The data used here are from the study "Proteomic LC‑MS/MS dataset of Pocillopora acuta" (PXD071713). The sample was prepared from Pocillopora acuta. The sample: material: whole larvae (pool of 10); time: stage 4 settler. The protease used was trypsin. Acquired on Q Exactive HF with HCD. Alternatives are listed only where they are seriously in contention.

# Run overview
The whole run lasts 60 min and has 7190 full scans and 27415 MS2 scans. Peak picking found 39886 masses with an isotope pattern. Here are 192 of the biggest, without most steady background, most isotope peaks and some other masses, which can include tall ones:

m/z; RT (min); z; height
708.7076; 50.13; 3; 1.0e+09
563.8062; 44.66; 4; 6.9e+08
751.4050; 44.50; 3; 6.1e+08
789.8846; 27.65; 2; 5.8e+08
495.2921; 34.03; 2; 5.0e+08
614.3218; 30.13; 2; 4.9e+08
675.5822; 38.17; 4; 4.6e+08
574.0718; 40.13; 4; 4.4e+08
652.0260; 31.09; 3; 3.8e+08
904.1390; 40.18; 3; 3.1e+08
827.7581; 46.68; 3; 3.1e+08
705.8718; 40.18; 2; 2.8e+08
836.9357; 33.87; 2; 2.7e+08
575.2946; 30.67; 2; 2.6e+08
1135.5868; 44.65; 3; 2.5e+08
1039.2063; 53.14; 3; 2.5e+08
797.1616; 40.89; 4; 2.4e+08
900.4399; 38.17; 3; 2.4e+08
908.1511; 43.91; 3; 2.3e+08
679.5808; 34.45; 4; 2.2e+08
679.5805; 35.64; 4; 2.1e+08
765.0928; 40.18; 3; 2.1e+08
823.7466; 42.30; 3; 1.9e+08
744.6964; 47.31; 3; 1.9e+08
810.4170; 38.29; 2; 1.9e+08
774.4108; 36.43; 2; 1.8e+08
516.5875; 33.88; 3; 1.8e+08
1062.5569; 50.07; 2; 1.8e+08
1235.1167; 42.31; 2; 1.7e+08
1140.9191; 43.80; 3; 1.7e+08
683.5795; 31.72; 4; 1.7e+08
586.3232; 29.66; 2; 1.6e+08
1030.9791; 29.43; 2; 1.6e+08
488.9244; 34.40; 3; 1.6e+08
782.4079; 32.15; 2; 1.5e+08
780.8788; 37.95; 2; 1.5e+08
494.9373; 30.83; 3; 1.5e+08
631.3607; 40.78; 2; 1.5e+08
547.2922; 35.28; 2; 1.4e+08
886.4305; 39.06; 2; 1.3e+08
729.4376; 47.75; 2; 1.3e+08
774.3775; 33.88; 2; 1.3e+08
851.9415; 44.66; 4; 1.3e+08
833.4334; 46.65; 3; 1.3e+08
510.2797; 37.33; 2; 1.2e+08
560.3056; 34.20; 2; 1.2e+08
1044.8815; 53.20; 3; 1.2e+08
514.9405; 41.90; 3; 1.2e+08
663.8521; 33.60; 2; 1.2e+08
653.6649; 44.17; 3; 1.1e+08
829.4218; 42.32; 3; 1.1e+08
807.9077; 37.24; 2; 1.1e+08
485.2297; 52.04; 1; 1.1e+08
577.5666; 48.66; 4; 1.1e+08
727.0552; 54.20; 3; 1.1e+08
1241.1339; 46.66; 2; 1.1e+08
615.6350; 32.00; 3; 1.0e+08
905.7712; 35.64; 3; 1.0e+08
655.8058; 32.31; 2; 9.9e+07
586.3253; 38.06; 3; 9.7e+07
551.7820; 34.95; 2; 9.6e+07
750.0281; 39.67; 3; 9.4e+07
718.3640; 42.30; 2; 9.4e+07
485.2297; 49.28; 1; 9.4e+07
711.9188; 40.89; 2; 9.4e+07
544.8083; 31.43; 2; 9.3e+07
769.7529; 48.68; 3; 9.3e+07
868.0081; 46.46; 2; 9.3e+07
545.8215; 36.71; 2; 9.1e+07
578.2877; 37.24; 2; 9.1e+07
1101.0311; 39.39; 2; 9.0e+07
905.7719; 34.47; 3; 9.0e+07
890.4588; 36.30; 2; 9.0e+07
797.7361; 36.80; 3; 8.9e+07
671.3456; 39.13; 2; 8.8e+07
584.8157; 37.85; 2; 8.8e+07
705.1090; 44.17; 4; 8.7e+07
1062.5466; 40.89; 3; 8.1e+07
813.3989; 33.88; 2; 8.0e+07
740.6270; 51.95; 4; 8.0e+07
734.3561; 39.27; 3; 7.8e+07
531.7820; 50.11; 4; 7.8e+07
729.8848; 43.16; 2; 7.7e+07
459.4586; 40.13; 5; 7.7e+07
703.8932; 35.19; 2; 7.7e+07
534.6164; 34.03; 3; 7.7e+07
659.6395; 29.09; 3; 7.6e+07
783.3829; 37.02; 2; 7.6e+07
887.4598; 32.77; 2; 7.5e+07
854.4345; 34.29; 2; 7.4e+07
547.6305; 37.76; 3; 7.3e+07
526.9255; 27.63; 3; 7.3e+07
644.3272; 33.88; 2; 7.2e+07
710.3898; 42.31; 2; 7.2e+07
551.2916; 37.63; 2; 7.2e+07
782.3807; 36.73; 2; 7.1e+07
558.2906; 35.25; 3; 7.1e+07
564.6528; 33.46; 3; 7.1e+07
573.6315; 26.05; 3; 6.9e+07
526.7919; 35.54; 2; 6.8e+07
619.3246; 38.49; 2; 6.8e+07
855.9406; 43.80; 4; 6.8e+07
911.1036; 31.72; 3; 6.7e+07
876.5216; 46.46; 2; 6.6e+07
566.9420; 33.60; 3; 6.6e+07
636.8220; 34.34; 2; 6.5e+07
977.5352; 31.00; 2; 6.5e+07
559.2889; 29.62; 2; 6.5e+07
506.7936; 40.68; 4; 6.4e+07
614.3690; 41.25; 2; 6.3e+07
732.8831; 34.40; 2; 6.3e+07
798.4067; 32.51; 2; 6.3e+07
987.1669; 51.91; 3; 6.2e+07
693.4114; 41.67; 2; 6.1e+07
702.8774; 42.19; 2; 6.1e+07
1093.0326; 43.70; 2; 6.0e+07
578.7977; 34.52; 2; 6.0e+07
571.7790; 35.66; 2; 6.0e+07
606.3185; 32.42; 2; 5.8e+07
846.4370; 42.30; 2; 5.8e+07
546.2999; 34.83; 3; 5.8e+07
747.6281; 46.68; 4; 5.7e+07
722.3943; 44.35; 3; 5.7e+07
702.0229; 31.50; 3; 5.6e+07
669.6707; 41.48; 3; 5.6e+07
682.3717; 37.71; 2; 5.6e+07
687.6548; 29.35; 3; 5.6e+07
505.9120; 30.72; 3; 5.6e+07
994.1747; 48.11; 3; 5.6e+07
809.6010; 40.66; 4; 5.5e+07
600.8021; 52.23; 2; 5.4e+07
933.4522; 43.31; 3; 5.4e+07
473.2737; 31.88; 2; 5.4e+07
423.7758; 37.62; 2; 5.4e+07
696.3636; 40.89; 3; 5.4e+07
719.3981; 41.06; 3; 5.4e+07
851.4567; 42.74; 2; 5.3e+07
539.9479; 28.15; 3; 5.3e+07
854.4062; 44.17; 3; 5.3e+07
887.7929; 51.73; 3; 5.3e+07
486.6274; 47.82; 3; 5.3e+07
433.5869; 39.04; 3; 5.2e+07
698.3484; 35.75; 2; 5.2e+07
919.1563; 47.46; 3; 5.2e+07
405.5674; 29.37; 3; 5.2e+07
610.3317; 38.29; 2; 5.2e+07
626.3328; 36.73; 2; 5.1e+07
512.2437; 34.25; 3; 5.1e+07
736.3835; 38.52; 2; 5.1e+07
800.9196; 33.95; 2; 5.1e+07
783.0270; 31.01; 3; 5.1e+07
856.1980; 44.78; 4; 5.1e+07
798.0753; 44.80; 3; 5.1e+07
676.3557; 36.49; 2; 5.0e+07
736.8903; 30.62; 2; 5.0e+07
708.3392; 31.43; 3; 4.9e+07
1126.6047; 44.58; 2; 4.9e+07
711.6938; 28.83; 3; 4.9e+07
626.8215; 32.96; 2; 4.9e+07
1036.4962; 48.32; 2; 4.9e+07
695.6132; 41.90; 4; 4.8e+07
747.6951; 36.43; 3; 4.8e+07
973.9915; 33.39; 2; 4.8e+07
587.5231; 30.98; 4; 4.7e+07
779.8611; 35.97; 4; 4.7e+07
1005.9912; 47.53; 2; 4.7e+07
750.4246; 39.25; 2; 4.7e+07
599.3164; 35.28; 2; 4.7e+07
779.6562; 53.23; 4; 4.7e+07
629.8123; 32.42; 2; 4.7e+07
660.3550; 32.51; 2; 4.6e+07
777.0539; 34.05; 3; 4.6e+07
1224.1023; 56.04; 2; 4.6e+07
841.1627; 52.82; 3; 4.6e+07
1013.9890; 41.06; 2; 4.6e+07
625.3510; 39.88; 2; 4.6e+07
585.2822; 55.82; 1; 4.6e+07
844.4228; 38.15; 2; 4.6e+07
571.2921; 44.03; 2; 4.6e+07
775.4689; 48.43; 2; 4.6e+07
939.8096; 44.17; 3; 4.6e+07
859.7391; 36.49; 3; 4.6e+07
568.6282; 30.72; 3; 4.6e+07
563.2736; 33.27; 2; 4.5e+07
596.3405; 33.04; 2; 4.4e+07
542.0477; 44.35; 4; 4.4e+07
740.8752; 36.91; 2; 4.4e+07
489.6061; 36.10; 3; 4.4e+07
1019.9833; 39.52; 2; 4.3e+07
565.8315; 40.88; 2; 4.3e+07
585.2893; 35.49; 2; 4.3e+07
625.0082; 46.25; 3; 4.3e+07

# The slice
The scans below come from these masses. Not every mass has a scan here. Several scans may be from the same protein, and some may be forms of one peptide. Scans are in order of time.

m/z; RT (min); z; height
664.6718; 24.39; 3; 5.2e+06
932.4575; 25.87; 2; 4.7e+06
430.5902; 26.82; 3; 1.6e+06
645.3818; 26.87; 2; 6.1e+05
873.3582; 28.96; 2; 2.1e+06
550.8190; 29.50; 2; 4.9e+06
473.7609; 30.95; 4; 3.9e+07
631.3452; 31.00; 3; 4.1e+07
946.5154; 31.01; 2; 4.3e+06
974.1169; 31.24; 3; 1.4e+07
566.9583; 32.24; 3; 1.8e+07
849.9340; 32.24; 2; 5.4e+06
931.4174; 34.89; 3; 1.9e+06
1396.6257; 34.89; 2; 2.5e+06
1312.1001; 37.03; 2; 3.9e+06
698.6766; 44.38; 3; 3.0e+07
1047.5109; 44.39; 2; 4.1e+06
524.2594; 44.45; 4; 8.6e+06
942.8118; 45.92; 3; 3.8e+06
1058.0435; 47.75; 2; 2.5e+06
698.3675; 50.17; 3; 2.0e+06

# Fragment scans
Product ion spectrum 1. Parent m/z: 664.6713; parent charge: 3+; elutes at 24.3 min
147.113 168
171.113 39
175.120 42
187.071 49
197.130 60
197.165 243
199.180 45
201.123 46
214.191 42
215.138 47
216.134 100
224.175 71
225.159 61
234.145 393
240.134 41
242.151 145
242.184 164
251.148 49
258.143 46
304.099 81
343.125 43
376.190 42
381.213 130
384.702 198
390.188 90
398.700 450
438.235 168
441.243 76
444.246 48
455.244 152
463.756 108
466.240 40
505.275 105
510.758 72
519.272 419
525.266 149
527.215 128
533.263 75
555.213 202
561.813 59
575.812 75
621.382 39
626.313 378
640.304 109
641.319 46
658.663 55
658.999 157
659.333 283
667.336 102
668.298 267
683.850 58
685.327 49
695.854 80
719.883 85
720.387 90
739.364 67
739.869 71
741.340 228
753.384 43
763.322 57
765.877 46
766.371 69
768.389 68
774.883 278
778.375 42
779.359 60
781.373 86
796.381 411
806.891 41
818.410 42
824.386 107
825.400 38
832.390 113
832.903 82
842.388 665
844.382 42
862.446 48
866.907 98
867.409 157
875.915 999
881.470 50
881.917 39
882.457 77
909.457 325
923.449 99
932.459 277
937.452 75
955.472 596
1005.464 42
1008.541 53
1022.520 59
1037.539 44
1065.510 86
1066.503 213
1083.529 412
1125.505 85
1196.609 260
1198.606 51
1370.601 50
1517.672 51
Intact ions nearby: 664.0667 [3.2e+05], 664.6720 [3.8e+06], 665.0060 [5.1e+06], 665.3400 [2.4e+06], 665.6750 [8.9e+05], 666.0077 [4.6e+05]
Peak identities:
y1: 147.113
int. DA: 187.071
int. IT-H2O: 197.130
int. IS: 201.123
a2: 214.191
int. IT: 215.138
y2-H2O: 216.134
b2-H2O: 224.175
b2-NH3: 225.159
y2: 234.145
int. LQ: 242.151
b2: 242.184
int. HL: 251.148
b5++: 258.143
y3: 381.213
b8-NH3++: 390.188
b8++: 398.700
y4: 438.235
b4: 444.246
b9++: 455.244
b10-NH3++: 510.758
b10++: 519.272
y5: 525.266
y10-H2O++: 533.263
b11++: 575.812
y6: 626.313
b7-H2O: 641.319
p-H2O+++: 658.663
p-NH3+++: 658.999
b7: 659.333
y12++: 667.336
b13++: 683.850
y13++: 695.854
y14++: 739.364
y14++ isotope: 739.869
y7: 741.340
y15-H2O++: 765.877
y15-NH3++: 766.371
y15++: 774.883
b8-H2O: 778.375
b8-NH3: 779.359
b8: 796.381
y8-H2O: 824.386
y16++: 832.390
y8: 842.388
y17-H2O++: 866.907
y17-NH3++: 867.409
y17++: 875.915
b18++: 923.449
y18++: 932.459
y9-H2O: 937.452
y9: 955.472
b10: 1037.539
y10-H2O: 1065.510
y10-NH3: 1066.503
y10: 1083.529
y11: 1196.609
First choice: KISDASGHLQITDTSGFSK [60%]; or KLSDASGHLQITDTSGFSK [40%]
Source protein: Gelsolin-like domain-containing protein (PMEA_00025899, A0AAU9W0B7, Pocillopora meandrina)

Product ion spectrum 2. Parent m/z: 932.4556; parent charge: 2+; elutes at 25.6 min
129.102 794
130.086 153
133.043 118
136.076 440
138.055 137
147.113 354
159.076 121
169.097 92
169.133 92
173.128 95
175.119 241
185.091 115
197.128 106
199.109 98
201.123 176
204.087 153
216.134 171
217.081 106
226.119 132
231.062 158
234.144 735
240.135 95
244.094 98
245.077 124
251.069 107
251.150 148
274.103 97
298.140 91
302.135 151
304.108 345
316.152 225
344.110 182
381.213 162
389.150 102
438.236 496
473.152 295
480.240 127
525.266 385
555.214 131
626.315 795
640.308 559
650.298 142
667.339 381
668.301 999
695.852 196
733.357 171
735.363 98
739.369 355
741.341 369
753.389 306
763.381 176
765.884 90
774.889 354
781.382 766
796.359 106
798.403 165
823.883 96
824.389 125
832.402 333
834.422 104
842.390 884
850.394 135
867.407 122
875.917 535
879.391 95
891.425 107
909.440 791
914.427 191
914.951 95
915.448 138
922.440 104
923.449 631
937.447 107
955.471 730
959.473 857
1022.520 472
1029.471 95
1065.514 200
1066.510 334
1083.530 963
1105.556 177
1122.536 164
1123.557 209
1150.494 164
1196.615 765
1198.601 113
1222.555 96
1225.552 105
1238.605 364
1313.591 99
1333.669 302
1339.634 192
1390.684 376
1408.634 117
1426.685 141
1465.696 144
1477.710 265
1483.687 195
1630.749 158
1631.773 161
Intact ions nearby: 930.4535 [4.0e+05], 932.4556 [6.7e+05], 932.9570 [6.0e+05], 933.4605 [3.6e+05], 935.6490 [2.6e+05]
Peak identities:
y1-H2O: 129.102
y1-NH3: 130.086
y1: 147.113
int. AS: 159.076
a2: 173.128
b2: 201.123
y2-H2O: 216.134
int. TD: 217.081
y2: 234.144
int. HL: 251.150
int. SDA: 274.103
b3-H2O: 298.140
b3: 316.152
y3: 381.213
y4: 438.236
y5: 525.266
y6: 626.315
a7: 640.308
b7-H2O: 650.298
y12++: 667.339
b7: 668.301
y13++: 695.852
b15-H2O++: 733.357
y14++: 739.369
y7: 741.341
a8: 753.389
b8-H2O: 763.381
y15-H2O++: 765.884
y15++: 774.889
b8: 781.382
y16-NH3++: 823.883
y8-H2O: 824.389
y16++: 832.402
y8: 842.390
b17-H2O++: 850.394
y17-NH3++: 867.407
y17++: 875.917
b9-H2O: 891.425
b9: 909.440
p-H2O++: 923.449
y9-H2O: 937.447
y9: 955.471
b10: 1022.520
y10-H2O: 1065.514
y10-NH3: 1066.510
y10: 1083.530
b11-H2O: 1105.556
b11: 1123.557
y11: 1196.615
b12: 1238.605
y12: 1333.669
b13: 1339.634
y13: 1390.684
b14: 1426.685
b15-H2O: 1465.696
y14: 1477.710
b15: 1483.687
b16: 1630.749
First choice: ISDASGHLQITDTSGFSK [60%]; or LSDASGHLQITDTSGFSK [40%]
Source protein: Gelsolin-like domain-containing protein (PMEA_00025899, A0AAU9W0B7, Pocillopora meandrina)

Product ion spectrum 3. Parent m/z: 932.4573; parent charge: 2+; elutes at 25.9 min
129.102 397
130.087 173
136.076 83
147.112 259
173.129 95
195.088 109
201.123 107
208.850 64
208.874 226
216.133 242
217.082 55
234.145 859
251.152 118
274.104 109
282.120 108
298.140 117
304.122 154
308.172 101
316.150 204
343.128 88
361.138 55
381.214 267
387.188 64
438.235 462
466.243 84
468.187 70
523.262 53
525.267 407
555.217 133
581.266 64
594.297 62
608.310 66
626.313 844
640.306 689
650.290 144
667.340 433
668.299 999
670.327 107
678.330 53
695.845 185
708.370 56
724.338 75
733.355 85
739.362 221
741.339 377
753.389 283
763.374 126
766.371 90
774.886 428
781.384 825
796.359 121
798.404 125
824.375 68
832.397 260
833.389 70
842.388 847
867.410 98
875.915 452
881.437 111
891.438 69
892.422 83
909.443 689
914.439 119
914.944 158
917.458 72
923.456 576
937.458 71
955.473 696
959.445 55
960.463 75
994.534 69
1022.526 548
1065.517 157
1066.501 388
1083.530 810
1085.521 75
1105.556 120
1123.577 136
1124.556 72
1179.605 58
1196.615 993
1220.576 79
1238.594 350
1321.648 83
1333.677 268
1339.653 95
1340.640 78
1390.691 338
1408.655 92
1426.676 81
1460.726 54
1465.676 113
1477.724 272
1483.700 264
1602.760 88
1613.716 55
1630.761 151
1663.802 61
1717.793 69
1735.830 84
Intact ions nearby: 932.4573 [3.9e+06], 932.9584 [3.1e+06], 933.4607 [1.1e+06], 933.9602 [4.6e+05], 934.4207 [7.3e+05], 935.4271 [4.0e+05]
Peak identities:
y1-H2O: 129.102
y1-NH3: 130.087
y1: 147.112
a2: 173.129
int. GH: 195.088
b2: 201.123
y2-H2O: 216.133
int. TD: 217.082
y2: 234.145
int. HL: 251.152
int. SDA: 274.104
int. SGH: 282.120
b3-H2O: 298.140
int. GHL: 308.172
b3: 316.150
int. SDAS: 361.138
y3: 381.214
b4: 387.188
y4: 438.235
y5: 525.267
y6-H2O: 608.310
y6: 626.313
a7: 640.306
b7-H2O: 650.290
y12++: 667.340
b7: 668.299
b13++: 670.327
y13++: 695.845
b15-H2O++: 733.355
y14++: 739.362
y7: 741.339
a8: 753.389
b8-H2O: 763.374
y15-NH3++: 766.371
y15++: 774.886
b8: 781.384
y8-H2O: 824.375
y16++: 832.397
y8: 842.388
y17-NH3++: 867.410
y17++: 875.915
b9-H2O: 891.438
b9-NH3: 892.422
b9: 909.443
p-H2O++: 923.456
y9-H2O: 937.458
y9: 955.473
a10: 994.534
b10: 1022.526
y10-H2O: 1065.517
y10-NH3: 1066.501
y10: 1083.530
b11-H2O: 1105.556
b11: 1123.577
y11: 1196.615
b12: 1238.594
b13-H2O: 1321.648
y12: 1333.677
b13: 1339.653
y13: 1390.691
b14-H2O: 1408.655
b14: 1426.676
b15-H2O: 1465.676
y14: 1477.724
b15: 1483.700
b16: 1630.761
y16: 1663.802
b17: 1717.793
First choice: ISDASGHLQITDTSGFSK [60%]; or LSDASGHLQITDTSGFSK [40%]
Source protein: Gelsolin-like domain-containing protein (PMEA_00025899, A0AAU9W0B7, Pocillopora meandrina)

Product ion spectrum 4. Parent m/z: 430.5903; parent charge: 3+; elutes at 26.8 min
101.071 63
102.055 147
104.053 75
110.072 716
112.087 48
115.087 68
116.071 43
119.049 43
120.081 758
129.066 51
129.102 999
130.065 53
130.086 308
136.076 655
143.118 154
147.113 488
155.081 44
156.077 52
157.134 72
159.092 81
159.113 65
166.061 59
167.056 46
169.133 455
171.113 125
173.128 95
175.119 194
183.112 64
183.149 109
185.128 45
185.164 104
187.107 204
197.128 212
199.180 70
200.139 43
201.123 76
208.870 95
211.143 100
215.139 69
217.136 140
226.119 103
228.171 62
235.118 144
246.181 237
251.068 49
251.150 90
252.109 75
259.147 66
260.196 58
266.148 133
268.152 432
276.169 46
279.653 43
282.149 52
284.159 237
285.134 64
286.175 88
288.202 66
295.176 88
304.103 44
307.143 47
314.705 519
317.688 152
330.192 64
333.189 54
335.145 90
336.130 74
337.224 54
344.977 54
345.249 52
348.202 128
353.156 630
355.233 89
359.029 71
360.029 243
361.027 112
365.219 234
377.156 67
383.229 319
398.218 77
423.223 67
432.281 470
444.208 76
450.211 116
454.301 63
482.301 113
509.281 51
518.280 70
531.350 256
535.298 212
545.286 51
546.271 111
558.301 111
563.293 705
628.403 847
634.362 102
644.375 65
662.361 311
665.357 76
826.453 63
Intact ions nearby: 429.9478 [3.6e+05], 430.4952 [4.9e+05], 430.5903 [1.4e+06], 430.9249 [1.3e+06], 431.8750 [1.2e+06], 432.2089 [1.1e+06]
Peak identities:
immonium H: 110.072
y1-H2O: 129.102
y1-NH3: 130.086
y1: 147.113
y3++: 173.128
y2-H2O: 228.171
y2: 246.181
int. PVS-H2O: 266.148
b5++: 282.149
int. PVS: 284.159
int. VSV: 286.175
y6++: 314.705
b3-H2O: 335.145
b3-NH3: 336.130
y3: 345.249
int. HPL: 348.202
b3: 353.156
y7-H2O++: 355.233
int. VPVS: 383.229
y4: 432.281
b4: 450.211
y5: 531.350
a5: 535.298
b5-H2O: 545.286
b5-NH3: 546.271
b5: 563.293
y6: 628.403
a6: 634.362
b6: 662.361
First choice: TNHPLVPVSVVK [99%]
Source protein: Gelsolin-like domain-containing protein (PMEA_00025899, A0AAU9W0B7, Pocillopora meandrina)

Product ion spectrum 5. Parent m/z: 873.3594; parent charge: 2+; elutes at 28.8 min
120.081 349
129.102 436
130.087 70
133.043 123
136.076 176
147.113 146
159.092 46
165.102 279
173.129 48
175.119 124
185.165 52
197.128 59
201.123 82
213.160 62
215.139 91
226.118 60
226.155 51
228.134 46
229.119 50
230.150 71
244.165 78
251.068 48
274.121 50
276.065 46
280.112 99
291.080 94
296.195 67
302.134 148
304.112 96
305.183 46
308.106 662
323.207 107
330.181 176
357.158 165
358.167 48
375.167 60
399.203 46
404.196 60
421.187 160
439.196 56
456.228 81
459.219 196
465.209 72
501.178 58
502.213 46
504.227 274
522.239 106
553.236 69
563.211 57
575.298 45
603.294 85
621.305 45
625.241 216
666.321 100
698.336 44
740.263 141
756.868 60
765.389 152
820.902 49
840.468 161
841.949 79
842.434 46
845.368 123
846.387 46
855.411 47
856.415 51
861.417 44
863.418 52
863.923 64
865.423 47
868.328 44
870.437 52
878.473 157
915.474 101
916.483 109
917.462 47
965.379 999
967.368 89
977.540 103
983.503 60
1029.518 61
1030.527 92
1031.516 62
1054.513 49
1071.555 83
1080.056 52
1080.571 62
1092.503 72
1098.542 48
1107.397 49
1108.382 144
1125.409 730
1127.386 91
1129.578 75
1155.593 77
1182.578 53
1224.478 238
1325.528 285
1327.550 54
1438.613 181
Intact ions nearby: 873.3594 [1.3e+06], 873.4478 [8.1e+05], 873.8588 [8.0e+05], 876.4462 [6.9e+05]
Peak identities:
immonium F: 120.081
y1-H2O: 129.102
y1-NH3: 130.087
immonium C(cam): 133.043
y1: 147.113
int. LT-H2O: 197.128
y2-NH3: 201.123
int. LT: 215.139
int. PQ: 226.118
int. C(cam)L: 274.121
int. DC(cam): 276.065
a2: 280.112
y3: 305.183
b2: 308.106
int. VC(cam)P: 357.158
int. C(cam)LT: 375.167
b3: 421.187
y4: 465.209
int. C(cam)PQD: 501.178
b4-H2O: 504.227
b4: 522.239
y9++: 563.211
b5-H2O: 603.294
b5: 621.305
y5: 625.241
y6: 740.263
y7: 868.328
y8: 965.379
y9-H2O: 1107.397
y9-NH3: 1108.382
y9: 1125.409
y10: 1224.478
y11: 1325.528
y12: 1438.613
First choice: FC(cam)LTVC(cam)PQDC(cam)C(cam)SAK [99%]
Source protein: ShKT domain-containing protein (PMEA_00027652, A0AAU9XQQ5, Pocillopora meandrina)

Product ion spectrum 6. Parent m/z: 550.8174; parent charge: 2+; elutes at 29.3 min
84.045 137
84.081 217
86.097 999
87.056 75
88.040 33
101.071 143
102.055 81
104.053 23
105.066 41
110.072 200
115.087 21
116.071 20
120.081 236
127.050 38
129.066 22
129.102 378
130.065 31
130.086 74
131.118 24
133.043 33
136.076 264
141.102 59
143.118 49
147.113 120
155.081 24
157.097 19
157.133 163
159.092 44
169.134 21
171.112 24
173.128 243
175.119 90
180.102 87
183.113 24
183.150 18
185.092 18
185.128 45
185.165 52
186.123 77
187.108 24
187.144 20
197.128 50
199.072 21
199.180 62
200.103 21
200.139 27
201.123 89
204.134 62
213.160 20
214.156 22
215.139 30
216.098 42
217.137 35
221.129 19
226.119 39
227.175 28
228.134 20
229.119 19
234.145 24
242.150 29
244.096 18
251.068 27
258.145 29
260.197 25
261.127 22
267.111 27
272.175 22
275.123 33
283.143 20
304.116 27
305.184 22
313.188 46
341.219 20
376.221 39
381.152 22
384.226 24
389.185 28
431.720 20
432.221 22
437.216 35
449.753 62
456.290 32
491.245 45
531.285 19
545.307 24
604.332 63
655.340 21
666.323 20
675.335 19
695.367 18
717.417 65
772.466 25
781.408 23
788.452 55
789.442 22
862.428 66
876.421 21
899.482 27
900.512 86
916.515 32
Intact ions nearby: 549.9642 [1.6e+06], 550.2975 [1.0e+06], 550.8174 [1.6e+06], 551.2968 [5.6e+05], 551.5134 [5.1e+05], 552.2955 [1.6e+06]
Peak identities:
immonium Q-NH3: 84.045
immonium K-NH3: 84.081
immonium L/I: 86.097
immonium D: 88.040
immonium Q: 101.071
y1-H2O: 129.102
y1-NH3: 130.086
y1: 147.113
a2: 157.133
b2: 185.128
y2-H2O: 186.123
y2-NH3: 187.108
y2: 204.134
y3: 305.184
b3: 313.188
y4: 376.221
b4: 384.226
y9-H2O++: 449.753
y5: 491.245
y6: 604.332
y7: 717.417
y8: 788.452
y9-NH3: 899.482
y9: 916.515
First choice: AIQAILDATGK [99%]
Source protein: ShKT domain-containing protein (PMEA_00027652, A0AAU9XQQ5, Pocillopora meandrina)

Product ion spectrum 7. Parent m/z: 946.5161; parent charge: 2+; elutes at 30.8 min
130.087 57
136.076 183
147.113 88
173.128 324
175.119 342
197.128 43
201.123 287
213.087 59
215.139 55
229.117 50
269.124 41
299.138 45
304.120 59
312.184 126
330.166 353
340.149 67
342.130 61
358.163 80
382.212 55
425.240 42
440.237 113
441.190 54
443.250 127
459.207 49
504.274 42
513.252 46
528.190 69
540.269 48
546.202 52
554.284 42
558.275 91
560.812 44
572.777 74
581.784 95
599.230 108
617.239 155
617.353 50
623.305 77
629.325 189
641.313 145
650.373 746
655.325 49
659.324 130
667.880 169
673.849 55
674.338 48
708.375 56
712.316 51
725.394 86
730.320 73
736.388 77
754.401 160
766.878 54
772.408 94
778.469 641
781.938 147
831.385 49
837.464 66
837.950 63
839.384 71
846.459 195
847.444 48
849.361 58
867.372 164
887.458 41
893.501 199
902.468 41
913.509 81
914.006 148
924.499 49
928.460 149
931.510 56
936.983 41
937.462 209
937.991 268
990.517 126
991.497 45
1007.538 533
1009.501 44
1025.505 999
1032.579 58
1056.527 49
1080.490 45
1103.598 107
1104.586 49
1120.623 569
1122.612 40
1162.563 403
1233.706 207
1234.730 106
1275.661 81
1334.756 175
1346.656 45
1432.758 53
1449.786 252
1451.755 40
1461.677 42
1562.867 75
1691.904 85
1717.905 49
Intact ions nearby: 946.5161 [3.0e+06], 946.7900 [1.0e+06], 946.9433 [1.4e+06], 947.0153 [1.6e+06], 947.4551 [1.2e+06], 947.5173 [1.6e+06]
Peak identities:
a2: 173.128
y1: 175.119
int. TL-H2O: 197.128
b2: 201.123
int. TL: 215.139
int. VE: 229.117
b3: 330.166
int. ELD-H2O: 340.149
int. ELD: 358.163
b4-H2O: 425.240
y3: 440.237
b4: 443.250
int. ELDT: 459.207
y8++: 504.274
b5-H2O: 540.269
b5: 558.275
y9++: 560.812
y10++: 617.353
b6-H2O: 641.313
y5: 650.373
b6: 659.324
y11++: 667.880
y12++: 725.394
b7-H2O: 754.401
b7: 772.408
y6: 778.469
y13++: 781.938
y14-NH3++: 837.950
y14++: 846.459
y7: 893.501
y8-NH3: 990.517
y8: 1007.538
y9-NH3: 1103.598
y9: 1120.623
y10: 1233.706
y11: 1334.756
y12-NH3: 1432.758
y12: 1449.786
y13: 1562.867
y14: 1691.904
b15: 1717.905
First choice: TVELDTLLNDKPIQHR [99%]
Source protein: Gelsolin-like domain-containing protein (PMEA_00025899, A0AAU9W0B7, Pocillopora meandrina)

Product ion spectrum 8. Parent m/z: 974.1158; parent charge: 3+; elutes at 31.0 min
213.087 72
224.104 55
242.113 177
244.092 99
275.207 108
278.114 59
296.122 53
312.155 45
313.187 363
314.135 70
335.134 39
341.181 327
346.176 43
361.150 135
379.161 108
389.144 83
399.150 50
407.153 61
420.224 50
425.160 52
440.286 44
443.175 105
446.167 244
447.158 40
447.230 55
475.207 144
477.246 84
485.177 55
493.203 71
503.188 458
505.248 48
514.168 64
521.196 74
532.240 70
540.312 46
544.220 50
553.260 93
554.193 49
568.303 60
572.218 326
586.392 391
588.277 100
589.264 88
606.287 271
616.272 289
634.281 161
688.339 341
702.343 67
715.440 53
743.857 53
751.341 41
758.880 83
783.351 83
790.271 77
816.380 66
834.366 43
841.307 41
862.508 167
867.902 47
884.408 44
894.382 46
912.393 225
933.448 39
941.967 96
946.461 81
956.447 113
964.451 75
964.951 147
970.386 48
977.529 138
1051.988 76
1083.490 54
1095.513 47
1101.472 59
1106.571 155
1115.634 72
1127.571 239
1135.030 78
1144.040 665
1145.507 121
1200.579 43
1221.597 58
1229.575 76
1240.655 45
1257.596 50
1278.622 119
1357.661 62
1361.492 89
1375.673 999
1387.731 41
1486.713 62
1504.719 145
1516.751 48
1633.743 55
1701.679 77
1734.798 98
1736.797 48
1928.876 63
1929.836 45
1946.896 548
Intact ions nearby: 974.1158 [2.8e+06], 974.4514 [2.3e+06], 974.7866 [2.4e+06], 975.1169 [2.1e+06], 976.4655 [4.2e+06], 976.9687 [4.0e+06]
Peak identities:
int. PD: 213.087
int. PSG-H2O: 224.104
int. PSG: 242.113
b3: 244.092
y2: 275.207
int. GGY: 278.114
int. PDT-H2O: 296.122
int. VPD: 312.155
int. PDT: 314.135
int. GGYG: 335.134
int. PSGV: 341.181
a4: 379.161
b4-H2O: 389.144
int. EPGD: 399.150
b4: 407.153
int. PTIK: 440.286
int. PDTE: 443.175
b5-H2O: 446.167
a6: 493.203
b6-H2O: 503.188
b6: 521.196
int. PSGVPD: 553.260
int. PDTEE: 572.218
y5: 586.392
a7: 606.287
b7-H2O: 616.272
b7: 634.281
y12++: 688.339
y6: 715.440
y13-H2O++: 743.857
y7: 862.508
y15++: 867.902
b11-H2O: 956.447
y17-H2O++: 964.951
y8: 977.529
y19++: 1051.988
y20++: 1095.513
y9: 1106.571
y21-H2O++: 1135.030
y21++: 1144.040
y22++: 1200.579
y10: 1221.597
y24++: 1257.596
y11: 1278.622
y12-H2O: 1357.661
y12: 1375.673
y13-H2O: 1486.713
y13: 1504.719
y14: 1633.743
y15: 1734.798
y17-H2O: 1928.876
y17-NH3: 1929.836
y17: 1946.896
First choice: EGGYGGLPSGVPDTEEPGDEDFEPTIKK [99%]
Source protein: Gelsolin-like domain-containing protein (PMEA_00025899, A0AAU9W0B7, Pocillopora meandrina)

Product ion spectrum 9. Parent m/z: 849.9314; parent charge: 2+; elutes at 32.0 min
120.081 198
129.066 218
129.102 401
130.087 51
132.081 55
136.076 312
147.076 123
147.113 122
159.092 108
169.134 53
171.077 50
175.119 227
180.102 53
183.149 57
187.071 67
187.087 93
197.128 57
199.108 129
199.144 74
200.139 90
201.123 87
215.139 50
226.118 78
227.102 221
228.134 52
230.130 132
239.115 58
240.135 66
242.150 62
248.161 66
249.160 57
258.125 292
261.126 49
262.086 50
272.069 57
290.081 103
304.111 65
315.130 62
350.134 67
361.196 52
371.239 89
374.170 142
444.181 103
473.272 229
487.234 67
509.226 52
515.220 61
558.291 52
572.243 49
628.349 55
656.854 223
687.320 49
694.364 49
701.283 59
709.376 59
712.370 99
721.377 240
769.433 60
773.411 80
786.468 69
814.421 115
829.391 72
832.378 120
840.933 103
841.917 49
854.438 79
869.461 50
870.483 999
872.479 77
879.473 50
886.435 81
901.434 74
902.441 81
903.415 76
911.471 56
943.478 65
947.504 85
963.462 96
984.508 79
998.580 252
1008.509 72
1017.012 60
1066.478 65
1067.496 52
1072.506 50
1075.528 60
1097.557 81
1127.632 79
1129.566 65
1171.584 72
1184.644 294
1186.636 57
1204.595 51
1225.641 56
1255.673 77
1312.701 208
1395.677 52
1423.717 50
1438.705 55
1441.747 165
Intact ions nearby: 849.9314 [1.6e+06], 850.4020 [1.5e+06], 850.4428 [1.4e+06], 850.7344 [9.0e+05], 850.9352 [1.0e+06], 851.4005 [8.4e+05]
Peak identities:
immonium W: 159.092
y1: 175.119
a2: 230.130
b2: 258.125
int. EGAG: 315.130
y2: 361.196
b4: 444.181
a5: 487.234
b5: 515.220
b6: 572.243
y11++: 628.349
y12++: 656.854
b7: 701.283
y13-H2O++: 712.370
y13++: 721.377
y14++: 814.421
b8: 829.391
p-H2O++: 840.933
y7: 870.483
y8: 998.580
y9: 1127.632
y10: 1184.644
y11: 1255.673
y12: 1312.701
y13-H2O: 1423.717
y13: 1441.747
First choice: AWEGAGEKPGLEIWR [99%]
Source protein: a variant or close relative of Gelsolin-like domain-containing protein (PMEA_00025899, A0AAU9W0B7, Pocillopora meandrina)

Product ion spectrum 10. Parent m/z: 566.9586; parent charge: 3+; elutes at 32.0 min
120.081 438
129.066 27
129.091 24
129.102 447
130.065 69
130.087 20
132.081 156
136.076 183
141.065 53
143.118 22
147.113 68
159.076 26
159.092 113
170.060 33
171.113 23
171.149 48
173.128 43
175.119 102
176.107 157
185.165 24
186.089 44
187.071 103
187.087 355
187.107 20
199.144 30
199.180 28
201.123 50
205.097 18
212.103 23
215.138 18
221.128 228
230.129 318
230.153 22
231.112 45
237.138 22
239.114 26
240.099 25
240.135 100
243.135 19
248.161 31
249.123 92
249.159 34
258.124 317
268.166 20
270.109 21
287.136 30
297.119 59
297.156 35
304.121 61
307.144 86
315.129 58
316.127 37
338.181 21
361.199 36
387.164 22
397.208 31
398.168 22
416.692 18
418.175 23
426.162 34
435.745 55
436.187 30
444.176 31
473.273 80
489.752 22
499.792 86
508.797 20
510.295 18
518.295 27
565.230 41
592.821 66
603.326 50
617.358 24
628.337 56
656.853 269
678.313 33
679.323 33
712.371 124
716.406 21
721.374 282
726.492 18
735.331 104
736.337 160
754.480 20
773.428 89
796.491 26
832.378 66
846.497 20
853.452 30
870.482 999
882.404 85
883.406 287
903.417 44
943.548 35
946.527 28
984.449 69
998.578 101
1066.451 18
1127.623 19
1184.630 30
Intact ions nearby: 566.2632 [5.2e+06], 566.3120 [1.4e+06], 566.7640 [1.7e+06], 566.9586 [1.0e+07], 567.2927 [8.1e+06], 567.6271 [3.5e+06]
Same neutral mass as scan 9, at another charge and at about the same time. Recurring here: that scan's y2, y7, y8, y9, y10, y11++, y12++ and y13++.
Peak identities:
immonium W: 159.092
y1: 175.119
int. GAG: 186.089
a2: 230.129
b2: 258.124
int. PGL: 268.166
int. EGAG: 315.129
y2: 361.199
b3: 387.164
int. PGLE: 397.208
y7++: 435.745
y8++: 499.792
int. PGLEI: 510.295
y10++: 592.821
y4: 603.326
y11++: 628.337
y12++: 656.853
y13-H2O++: 712.371
y5: 716.406
y13++: 721.374
y6: 773.428
y7-NH3: 853.452
y7: 870.482
y8: 998.578
y9: 1127.623
y10: 1184.630
First choice: AWEGAGEKPGLEIWR [99%]
Source protein: a variant or close relative of Gelsolin-like domain-containing protein (PMEA_00025899, A0AAU9W0B7, Pocillopora meandrina)
Likely co-fragmented peptide: FTFGLEEC(cam)K (2+), giving y1 147.113, b2 249.123, y2 307.144, y3 436.187, y4 565.230, y5 678.313, y6 735.331, y7 882.404

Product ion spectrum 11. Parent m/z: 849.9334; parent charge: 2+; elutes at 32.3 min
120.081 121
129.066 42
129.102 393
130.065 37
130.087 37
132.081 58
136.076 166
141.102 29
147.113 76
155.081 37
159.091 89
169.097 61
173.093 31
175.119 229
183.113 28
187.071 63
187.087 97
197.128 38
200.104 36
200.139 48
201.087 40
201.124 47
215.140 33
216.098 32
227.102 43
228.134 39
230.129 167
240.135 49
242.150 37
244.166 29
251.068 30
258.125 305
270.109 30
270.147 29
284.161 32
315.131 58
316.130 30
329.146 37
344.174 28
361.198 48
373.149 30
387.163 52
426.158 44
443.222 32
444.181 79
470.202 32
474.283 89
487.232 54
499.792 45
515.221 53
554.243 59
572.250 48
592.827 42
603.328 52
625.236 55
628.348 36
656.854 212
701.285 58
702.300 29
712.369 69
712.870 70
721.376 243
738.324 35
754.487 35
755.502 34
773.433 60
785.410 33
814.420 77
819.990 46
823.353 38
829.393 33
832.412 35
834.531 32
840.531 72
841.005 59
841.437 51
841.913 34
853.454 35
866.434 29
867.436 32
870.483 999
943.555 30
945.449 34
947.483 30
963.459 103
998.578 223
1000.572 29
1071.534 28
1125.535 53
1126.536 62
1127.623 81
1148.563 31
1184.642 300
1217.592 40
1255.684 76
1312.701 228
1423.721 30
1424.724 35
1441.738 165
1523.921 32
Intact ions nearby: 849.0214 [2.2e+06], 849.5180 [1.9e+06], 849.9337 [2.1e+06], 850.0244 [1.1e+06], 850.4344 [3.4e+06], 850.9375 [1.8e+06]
Same neutral mass as scan 10, in a different charge state and at about the same time. The peaks in common include scan 10's y8, y8++, y9, y10, y10++, y11++, y12++ and y13++.
Peak identities:
int. GA: 129.066
int. PG: 155.081
immonium W: 159.091
y1: 175.119
int. EG: 187.071
a2: 230.129
b2: 258.125
int. EGAG: 315.131
int. WE: 316.130
y2-NH3: 344.174
y2: 361.198
int. WEG: 373.149
b3: 387.163
b4: 444.181
y3: 474.283
a5: 487.232
y8++: 499.792
b5: 515.221
b6-H2O: 554.243
b6: 572.250
y10++: 592.827
y4: 603.328
y11++: 628.348
y12++: 656.854
b7: 701.285
y13-H2O++: 712.369
y13-NH3++: 712.870
y13++: 721.376
y6: 773.433
y14++: 814.420
b8: 829.393
p-NH3++: 841.437
y7-NH3: 853.454
y7: 870.483
y8: 998.578
y9: 1127.623
y10: 1184.642
y11: 1255.684
y12: 1312.701
y13-H2O: 1423.721
y13-NH3: 1424.724
y13: 1441.738
First choice: AWEGAGEKPGLEIWR [99%]
Source protein: a variant or close relative of Gelsolin-like domain-containing protein (PMEA_00025899, A0AAU9W0B7, Pocillopora meandrina)

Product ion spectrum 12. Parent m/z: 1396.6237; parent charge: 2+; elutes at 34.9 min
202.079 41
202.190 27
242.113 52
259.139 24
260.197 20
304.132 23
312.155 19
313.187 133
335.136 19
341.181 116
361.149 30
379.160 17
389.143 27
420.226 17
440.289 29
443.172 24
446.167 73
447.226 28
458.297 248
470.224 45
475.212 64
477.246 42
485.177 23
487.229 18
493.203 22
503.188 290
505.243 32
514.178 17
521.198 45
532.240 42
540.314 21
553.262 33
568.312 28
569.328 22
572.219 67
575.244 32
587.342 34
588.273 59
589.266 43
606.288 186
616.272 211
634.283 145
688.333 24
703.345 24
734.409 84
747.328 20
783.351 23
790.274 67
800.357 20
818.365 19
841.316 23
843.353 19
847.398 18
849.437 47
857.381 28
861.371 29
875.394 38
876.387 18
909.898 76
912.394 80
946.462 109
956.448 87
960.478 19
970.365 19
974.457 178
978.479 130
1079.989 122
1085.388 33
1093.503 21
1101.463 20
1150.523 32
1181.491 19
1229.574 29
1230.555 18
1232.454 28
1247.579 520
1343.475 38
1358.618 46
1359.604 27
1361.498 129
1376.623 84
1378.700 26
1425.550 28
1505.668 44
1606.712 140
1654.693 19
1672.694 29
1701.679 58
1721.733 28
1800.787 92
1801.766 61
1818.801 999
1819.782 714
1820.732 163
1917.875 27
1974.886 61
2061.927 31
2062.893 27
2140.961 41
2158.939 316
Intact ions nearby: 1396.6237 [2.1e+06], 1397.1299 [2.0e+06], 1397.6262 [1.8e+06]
Relative to scan 8, the neutral mass is about 128.09 Da lighter. Shared peaks include scan 8's b6 and b7. Moved by the same mass: that scan's y5 to 458.297 (y4 here), y6 to 587.342 (y5 here), y7 to 734.409 (y6 here), y8 to 849.437 (y7 here), y9 to 978.479 (y8 here).
Peak identities:
int. PSG: 242.113
y2: 260.197
int. VPD: 312.155
int. GGYG: 335.136
int. PSGV: 341.181
b4-H2O: 389.143
y4-H2O: 440.289
b5-H2O: 446.167
y4: 458.297
a6: 493.203
b6-H2O: 503.188
int. PGDED: 514.178
b6: 521.198
int. PSGVPD: 553.262
y5-H2O: 569.328
int. PDTEE: 572.219
y5: 587.342
a7: 606.288
b7-H2O: 616.272
b7: 634.283
y6: 734.409
b9-H2O: 800.357
b9: 818.365
a10: 847.398
y7: 849.437
b10-H2O: 857.381
y15++: 861.371
b10: 875.394
y16++: 909.898
a11: 946.462
b11-H2O: 956.448
y8-H2O: 960.478
b11: 974.457
y8: 978.479
y20++: 1079.989
y9: 1093.503
y10: 1150.523
y11-H2O: 1229.574
y11-NH3: 1230.555
y11: 1247.579
y12-H2O: 1358.618
y12-NH3: 1359.604
y12: 1376.623
y13: 1505.668
y14: 1606.712
y15: 1721.733
y16-H2O: 1800.787
y16-NH3: 1801.766
y16: 1818.801
y17: 1917.875
y18: 1974.886
y19: 2061.927
y20-H2O: 2140.961
y20: 2158.939
First choice: EGGYGGLPSGVPDTEEPGDEDFEPTIK [99%]
Source protein: Gelsolin-like domain-containing protein (PMEA_00025899, A0AAU9W0B7, Pocillopora meandrina)

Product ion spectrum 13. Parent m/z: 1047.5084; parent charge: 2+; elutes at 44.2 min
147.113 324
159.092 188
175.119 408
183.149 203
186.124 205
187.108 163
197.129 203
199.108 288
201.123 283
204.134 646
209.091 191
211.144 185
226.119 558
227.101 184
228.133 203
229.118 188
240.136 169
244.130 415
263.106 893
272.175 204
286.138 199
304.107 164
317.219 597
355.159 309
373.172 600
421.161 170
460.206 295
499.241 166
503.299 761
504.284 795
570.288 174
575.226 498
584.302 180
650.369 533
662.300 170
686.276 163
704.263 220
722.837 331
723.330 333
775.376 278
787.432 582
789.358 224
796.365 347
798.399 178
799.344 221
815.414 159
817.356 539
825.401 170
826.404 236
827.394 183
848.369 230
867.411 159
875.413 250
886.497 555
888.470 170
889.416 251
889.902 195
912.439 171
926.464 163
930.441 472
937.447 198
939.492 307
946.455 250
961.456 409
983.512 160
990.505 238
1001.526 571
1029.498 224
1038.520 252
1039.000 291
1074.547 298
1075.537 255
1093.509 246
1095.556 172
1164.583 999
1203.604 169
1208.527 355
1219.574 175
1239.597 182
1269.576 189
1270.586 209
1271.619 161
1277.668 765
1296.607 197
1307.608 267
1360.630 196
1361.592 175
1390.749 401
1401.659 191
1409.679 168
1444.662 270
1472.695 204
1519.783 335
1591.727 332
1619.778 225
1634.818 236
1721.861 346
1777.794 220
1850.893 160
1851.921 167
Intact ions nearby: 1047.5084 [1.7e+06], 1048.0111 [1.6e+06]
Peak identities:
y1: 147.113
immonium W: 159.092
y2-H2O: 186.124
y2-NH3: 187.108
y2: 204.134
b2-H2O: 226.119
b2-NH3: 227.101
b2: 244.130
y3: 317.219
b3-H2O: 355.159
b3: 373.172
b4: 460.206
y4: 503.299
b5: 575.226
int. HFWI: 584.302
y5: 650.369
b6-H2O: 686.276
b6: 704.263
b12++: 722.837
y6: 787.432
a7: 789.358
b13++: 796.365
b7-H2O: 799.344
b7: 817.356
y7: 886.497
b14++: 889.416
b8-H2O: 912.439
b8: 930.441
b15-NH3++: 937.447
y8-H2O: 983.512
y8: 1001.526
p-H2O++: 1038.520
p-NH3++: 1039.000
b9: 1093.509
y9: 1164.583
b10: 1208.527
y10: 1277.668
b11: 1307.608
y11: 1390.749
b12: 1444.662
y12: 1519.783
b13: 1591.727
y13: 1634.818
y14: 1721.861
b14: 1777.794
y15: 1850.893
First choice: DKESDELLYDVHFWIGK [99%]
Source protein: Gelsolin-like domain-containing protein (PMEA_00025899, A0AAU9W0B7, Pocillopora meandrina)

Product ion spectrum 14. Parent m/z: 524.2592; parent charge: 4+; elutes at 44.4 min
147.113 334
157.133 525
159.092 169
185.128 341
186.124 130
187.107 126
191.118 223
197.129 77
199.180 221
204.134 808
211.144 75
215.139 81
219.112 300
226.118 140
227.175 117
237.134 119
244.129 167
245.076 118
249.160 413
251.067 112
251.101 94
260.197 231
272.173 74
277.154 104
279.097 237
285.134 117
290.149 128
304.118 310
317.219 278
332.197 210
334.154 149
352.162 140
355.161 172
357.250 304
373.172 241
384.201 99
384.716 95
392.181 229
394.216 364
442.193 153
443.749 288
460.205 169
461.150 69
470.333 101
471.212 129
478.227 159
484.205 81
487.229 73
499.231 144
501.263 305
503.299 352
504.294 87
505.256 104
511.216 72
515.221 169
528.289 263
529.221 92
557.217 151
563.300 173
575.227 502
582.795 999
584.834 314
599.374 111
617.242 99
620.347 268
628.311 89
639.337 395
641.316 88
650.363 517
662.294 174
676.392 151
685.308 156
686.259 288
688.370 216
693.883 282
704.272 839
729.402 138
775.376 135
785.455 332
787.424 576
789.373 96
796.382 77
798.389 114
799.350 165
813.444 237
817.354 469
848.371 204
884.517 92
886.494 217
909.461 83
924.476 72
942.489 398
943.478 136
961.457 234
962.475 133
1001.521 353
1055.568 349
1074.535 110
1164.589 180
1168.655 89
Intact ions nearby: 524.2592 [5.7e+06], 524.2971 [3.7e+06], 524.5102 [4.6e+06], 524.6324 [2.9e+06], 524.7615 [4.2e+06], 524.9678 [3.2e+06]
The same neutral mass as scan 13, in a different charge state and at about the same time. Recurring here: scan 13's y2, y3, y4, y5, y6, y7, y8 and y9.
Peak identities:
y1: 147.113
immonium W: 159.092
y2-H2O: 186.124
y2-NH3: 187.107
int. LL-CO: 199.180
y2: 204.134
b2-H2O: 226.118
int. LL: 227.175
int. VH: 237.134
b2: 244.129
int. DE: 245.076
int. LY-CO: 249.160
int. YD-CO: 251.101
int. LY: 277.154
int. YD: 279.097
int. HF: 285.134
y3: 317.219
int. FW: 334.154
int. DVH: 352.162
b3-H2O: 355.161
b3: 373.172
int. VHF: 384.201
int. LYD: 392.181
y6++: 394.216
b4-H2O: 442.193
y7++: 443.749
b4: 460.205
int. ESDE: 461.150
int. HFW: 471.212
int. DVHF: 499.231
y8++: 501.263
y4: 503.299
int. YDVH: 515.221
b5-H2O: 557.217
b5: 575.227
y9++: 582.795
y10++: 639.337
y5: 650.363
b6-H2O: 686.259
b6: 704.272
y6: 787.424
b7-H2O: 799.350
b7: 817.354
y7: 886.494
y8: 1001.521
y9: 1164.589
First choice: DKESDELLYDVHFWIGK [99%]
Source protein: Gelsolin-like domain-containing protein (PMEA_00025899, A0AAU9W0B7, Pocillopora meandrina)
Likely co-fragmented peptide: LAFAIIEHLSSELK (3+), giving b2 185.128, y2 260.197, b3 332.197, y5 563.300, y6 676.392, y7 813.444, y8 942.489, y9 1055.568, y10 1168.655

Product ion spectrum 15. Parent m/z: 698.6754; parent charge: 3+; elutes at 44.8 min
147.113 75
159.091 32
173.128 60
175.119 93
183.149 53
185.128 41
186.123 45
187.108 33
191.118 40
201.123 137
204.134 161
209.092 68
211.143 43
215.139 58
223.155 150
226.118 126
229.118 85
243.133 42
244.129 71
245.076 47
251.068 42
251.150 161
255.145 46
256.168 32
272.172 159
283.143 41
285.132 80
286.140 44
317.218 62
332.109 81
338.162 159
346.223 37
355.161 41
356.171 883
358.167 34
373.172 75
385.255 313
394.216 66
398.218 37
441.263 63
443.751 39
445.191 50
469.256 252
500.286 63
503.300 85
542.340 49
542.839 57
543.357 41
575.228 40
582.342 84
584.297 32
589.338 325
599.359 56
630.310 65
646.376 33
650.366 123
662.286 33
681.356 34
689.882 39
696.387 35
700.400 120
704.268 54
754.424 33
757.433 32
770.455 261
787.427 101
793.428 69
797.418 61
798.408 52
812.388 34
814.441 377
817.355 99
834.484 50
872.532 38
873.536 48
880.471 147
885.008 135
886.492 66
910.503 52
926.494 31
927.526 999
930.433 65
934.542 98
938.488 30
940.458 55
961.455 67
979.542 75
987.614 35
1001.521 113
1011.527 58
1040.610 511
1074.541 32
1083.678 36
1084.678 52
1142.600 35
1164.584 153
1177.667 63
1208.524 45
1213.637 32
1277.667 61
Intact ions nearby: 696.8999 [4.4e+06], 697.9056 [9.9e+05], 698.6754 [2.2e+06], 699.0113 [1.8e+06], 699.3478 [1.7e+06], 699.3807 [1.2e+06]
Same neutral mass as scan 13, in a different charge state. Shared peaks include that scan's y3, y4, y5, y6, y7, y8, y9 and y10.
Peak identities:
y1: 147.113
immonium W: 159.091
y2-H2O: 186.123
y2-NH3: 187.108
y2: 204.134
b2-H2O: 226.118
b2: 244.129
y3: 317.218
b3-H2O: 355.161
b3: 373.172
y6++: 394.216
y7++: 443.751
y4: 503.300
b5: 575.228
y5: 650.366
b6: 704.268
y6: 787.427
b7: 817.355
y7: 886.492
b8: 930.433
y8: 1001.521
y9: 1164.584
b10: 1208.524
y10: 1277.667
First choice: DKESDELLYDVHFWIGK [99%]
Source protein: Gelsolin-like domain-containing protein (PMEA_00025899, A0AAU9W0B7, Pocillopora meandrina)

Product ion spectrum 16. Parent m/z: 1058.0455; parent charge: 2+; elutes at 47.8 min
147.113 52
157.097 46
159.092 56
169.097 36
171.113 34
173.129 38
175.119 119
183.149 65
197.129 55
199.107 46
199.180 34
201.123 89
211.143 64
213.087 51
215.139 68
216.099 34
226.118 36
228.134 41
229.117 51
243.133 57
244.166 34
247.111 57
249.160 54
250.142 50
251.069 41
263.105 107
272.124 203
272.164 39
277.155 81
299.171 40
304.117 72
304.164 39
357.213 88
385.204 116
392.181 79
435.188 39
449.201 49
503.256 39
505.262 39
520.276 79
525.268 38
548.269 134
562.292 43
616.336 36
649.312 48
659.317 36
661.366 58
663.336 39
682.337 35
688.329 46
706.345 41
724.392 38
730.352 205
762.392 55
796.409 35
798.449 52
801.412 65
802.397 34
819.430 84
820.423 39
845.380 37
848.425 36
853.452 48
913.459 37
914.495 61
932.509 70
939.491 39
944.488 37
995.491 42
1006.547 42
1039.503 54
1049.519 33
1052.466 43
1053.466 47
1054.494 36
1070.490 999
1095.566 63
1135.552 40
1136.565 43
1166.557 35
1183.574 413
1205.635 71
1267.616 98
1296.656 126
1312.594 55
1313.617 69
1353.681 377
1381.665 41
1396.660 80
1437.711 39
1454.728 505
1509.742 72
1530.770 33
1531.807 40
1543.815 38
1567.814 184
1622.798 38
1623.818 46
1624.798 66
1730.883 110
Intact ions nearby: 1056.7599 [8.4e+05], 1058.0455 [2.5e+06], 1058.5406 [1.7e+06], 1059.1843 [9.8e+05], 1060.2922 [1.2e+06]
Peak identities: no ion series assigned
First choice: no peptide assigned

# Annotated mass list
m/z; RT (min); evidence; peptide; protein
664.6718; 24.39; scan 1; KISDASGHLQITDTSGFSK (I or L uncertain); Gelsolin-like domain-containing protein (A0AAU9W0B7)
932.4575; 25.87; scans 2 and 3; ISDASGHLQITDTSGFSK (I or L uncertain); Gelsolin-like domain-containing protein (A0AAU9W0B7)
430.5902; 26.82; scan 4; TNHPLVPVSVVK; Gelsolin-like domain-containing protein (A0AAU9W0B7)
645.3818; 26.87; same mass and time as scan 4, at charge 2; TNHPLVPVSVVK; Gelsolin-like domain-containing protein (A0AAU9W0B7)
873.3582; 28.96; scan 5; FC(cam)LTVC(cam)PQDC(cam)C(cam)SAK; ShKT domain-containing protein (A0AAU9XQQ5)
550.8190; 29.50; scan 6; AIQAILDATGK; ShKT domain-containing protein (A0AAU9XQQ5)
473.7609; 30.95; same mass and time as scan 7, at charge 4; TVELDTLLNDKPIQHR; Gelsolin-like domain-containing protein (A0AAU9W0B7)
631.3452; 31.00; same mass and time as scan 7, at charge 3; TVELDTLLNDKPIQHR; Gelsolin-like domain-containing protein (A0AAU9W0B7)
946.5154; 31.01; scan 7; TVELDTLLNDKPIQHR; Gelsolin-like domain-containing protein (A0AAU9W0B7)
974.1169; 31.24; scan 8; EGGYGGLPSGVPDTEEPGDEDFEPTIKK; Gelsolin-like domain-containing protein (A0AAU9W0B7)
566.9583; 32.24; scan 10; AWEGAGEKPGLEIWR; a variant or close relative of Gelsolin-like domain-containing protein (A0AAU9W0B7)
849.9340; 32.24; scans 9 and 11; AWEGAGEKPGLEIWR; a variant or close relative of Gelsolin-like domain-containing protein (A0AAU9W0B7)
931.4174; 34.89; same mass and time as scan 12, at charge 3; EGGYGGLPSGVPDTEEPGDEDFEPTIK; Gelsolin-like domain-containing protein (A0AAU9W0B7)
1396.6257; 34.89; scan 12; EGGYGGLPSGVPDTEEPGDEDFEPTIK; Gelsolin-like domain-containing protein (A0AAU9W0B7)
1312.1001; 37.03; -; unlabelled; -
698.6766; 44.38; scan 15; DKESDELLYDVHFWIGK; Gelsolin-like domain-containing protein (A0AAU9W0B7)
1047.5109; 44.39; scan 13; DKESDELLYDVHFWIGK; Gelsolin-like domain-containing protein (A0AAU9W0B7)
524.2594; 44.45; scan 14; DKESDELLYDVHFWIGK; Gelsolin-like domain-containing protein (A0AAU9W0B7)
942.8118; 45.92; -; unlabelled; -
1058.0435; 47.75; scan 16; unlabelled; -
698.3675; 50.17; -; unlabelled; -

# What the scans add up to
- Scans 1, 2, 3, 4, 7, 8, 9, 10, 11, 12, 13, 14 and 15: 8 peptides of Gelsolin-like domain-containing protein (PMEA_00025899, A0AAU9W0B7, Pocillopora meandrina) or of its close relatives.
- Scans 5 and 6: 2 peptides of ShKT domain-containing protein (PMEA_00027652, A0AAU9XQQ5, Pocillopora meandrina). These scans cover residues 1267-1277 and 2291-2304 of its 2531 residues.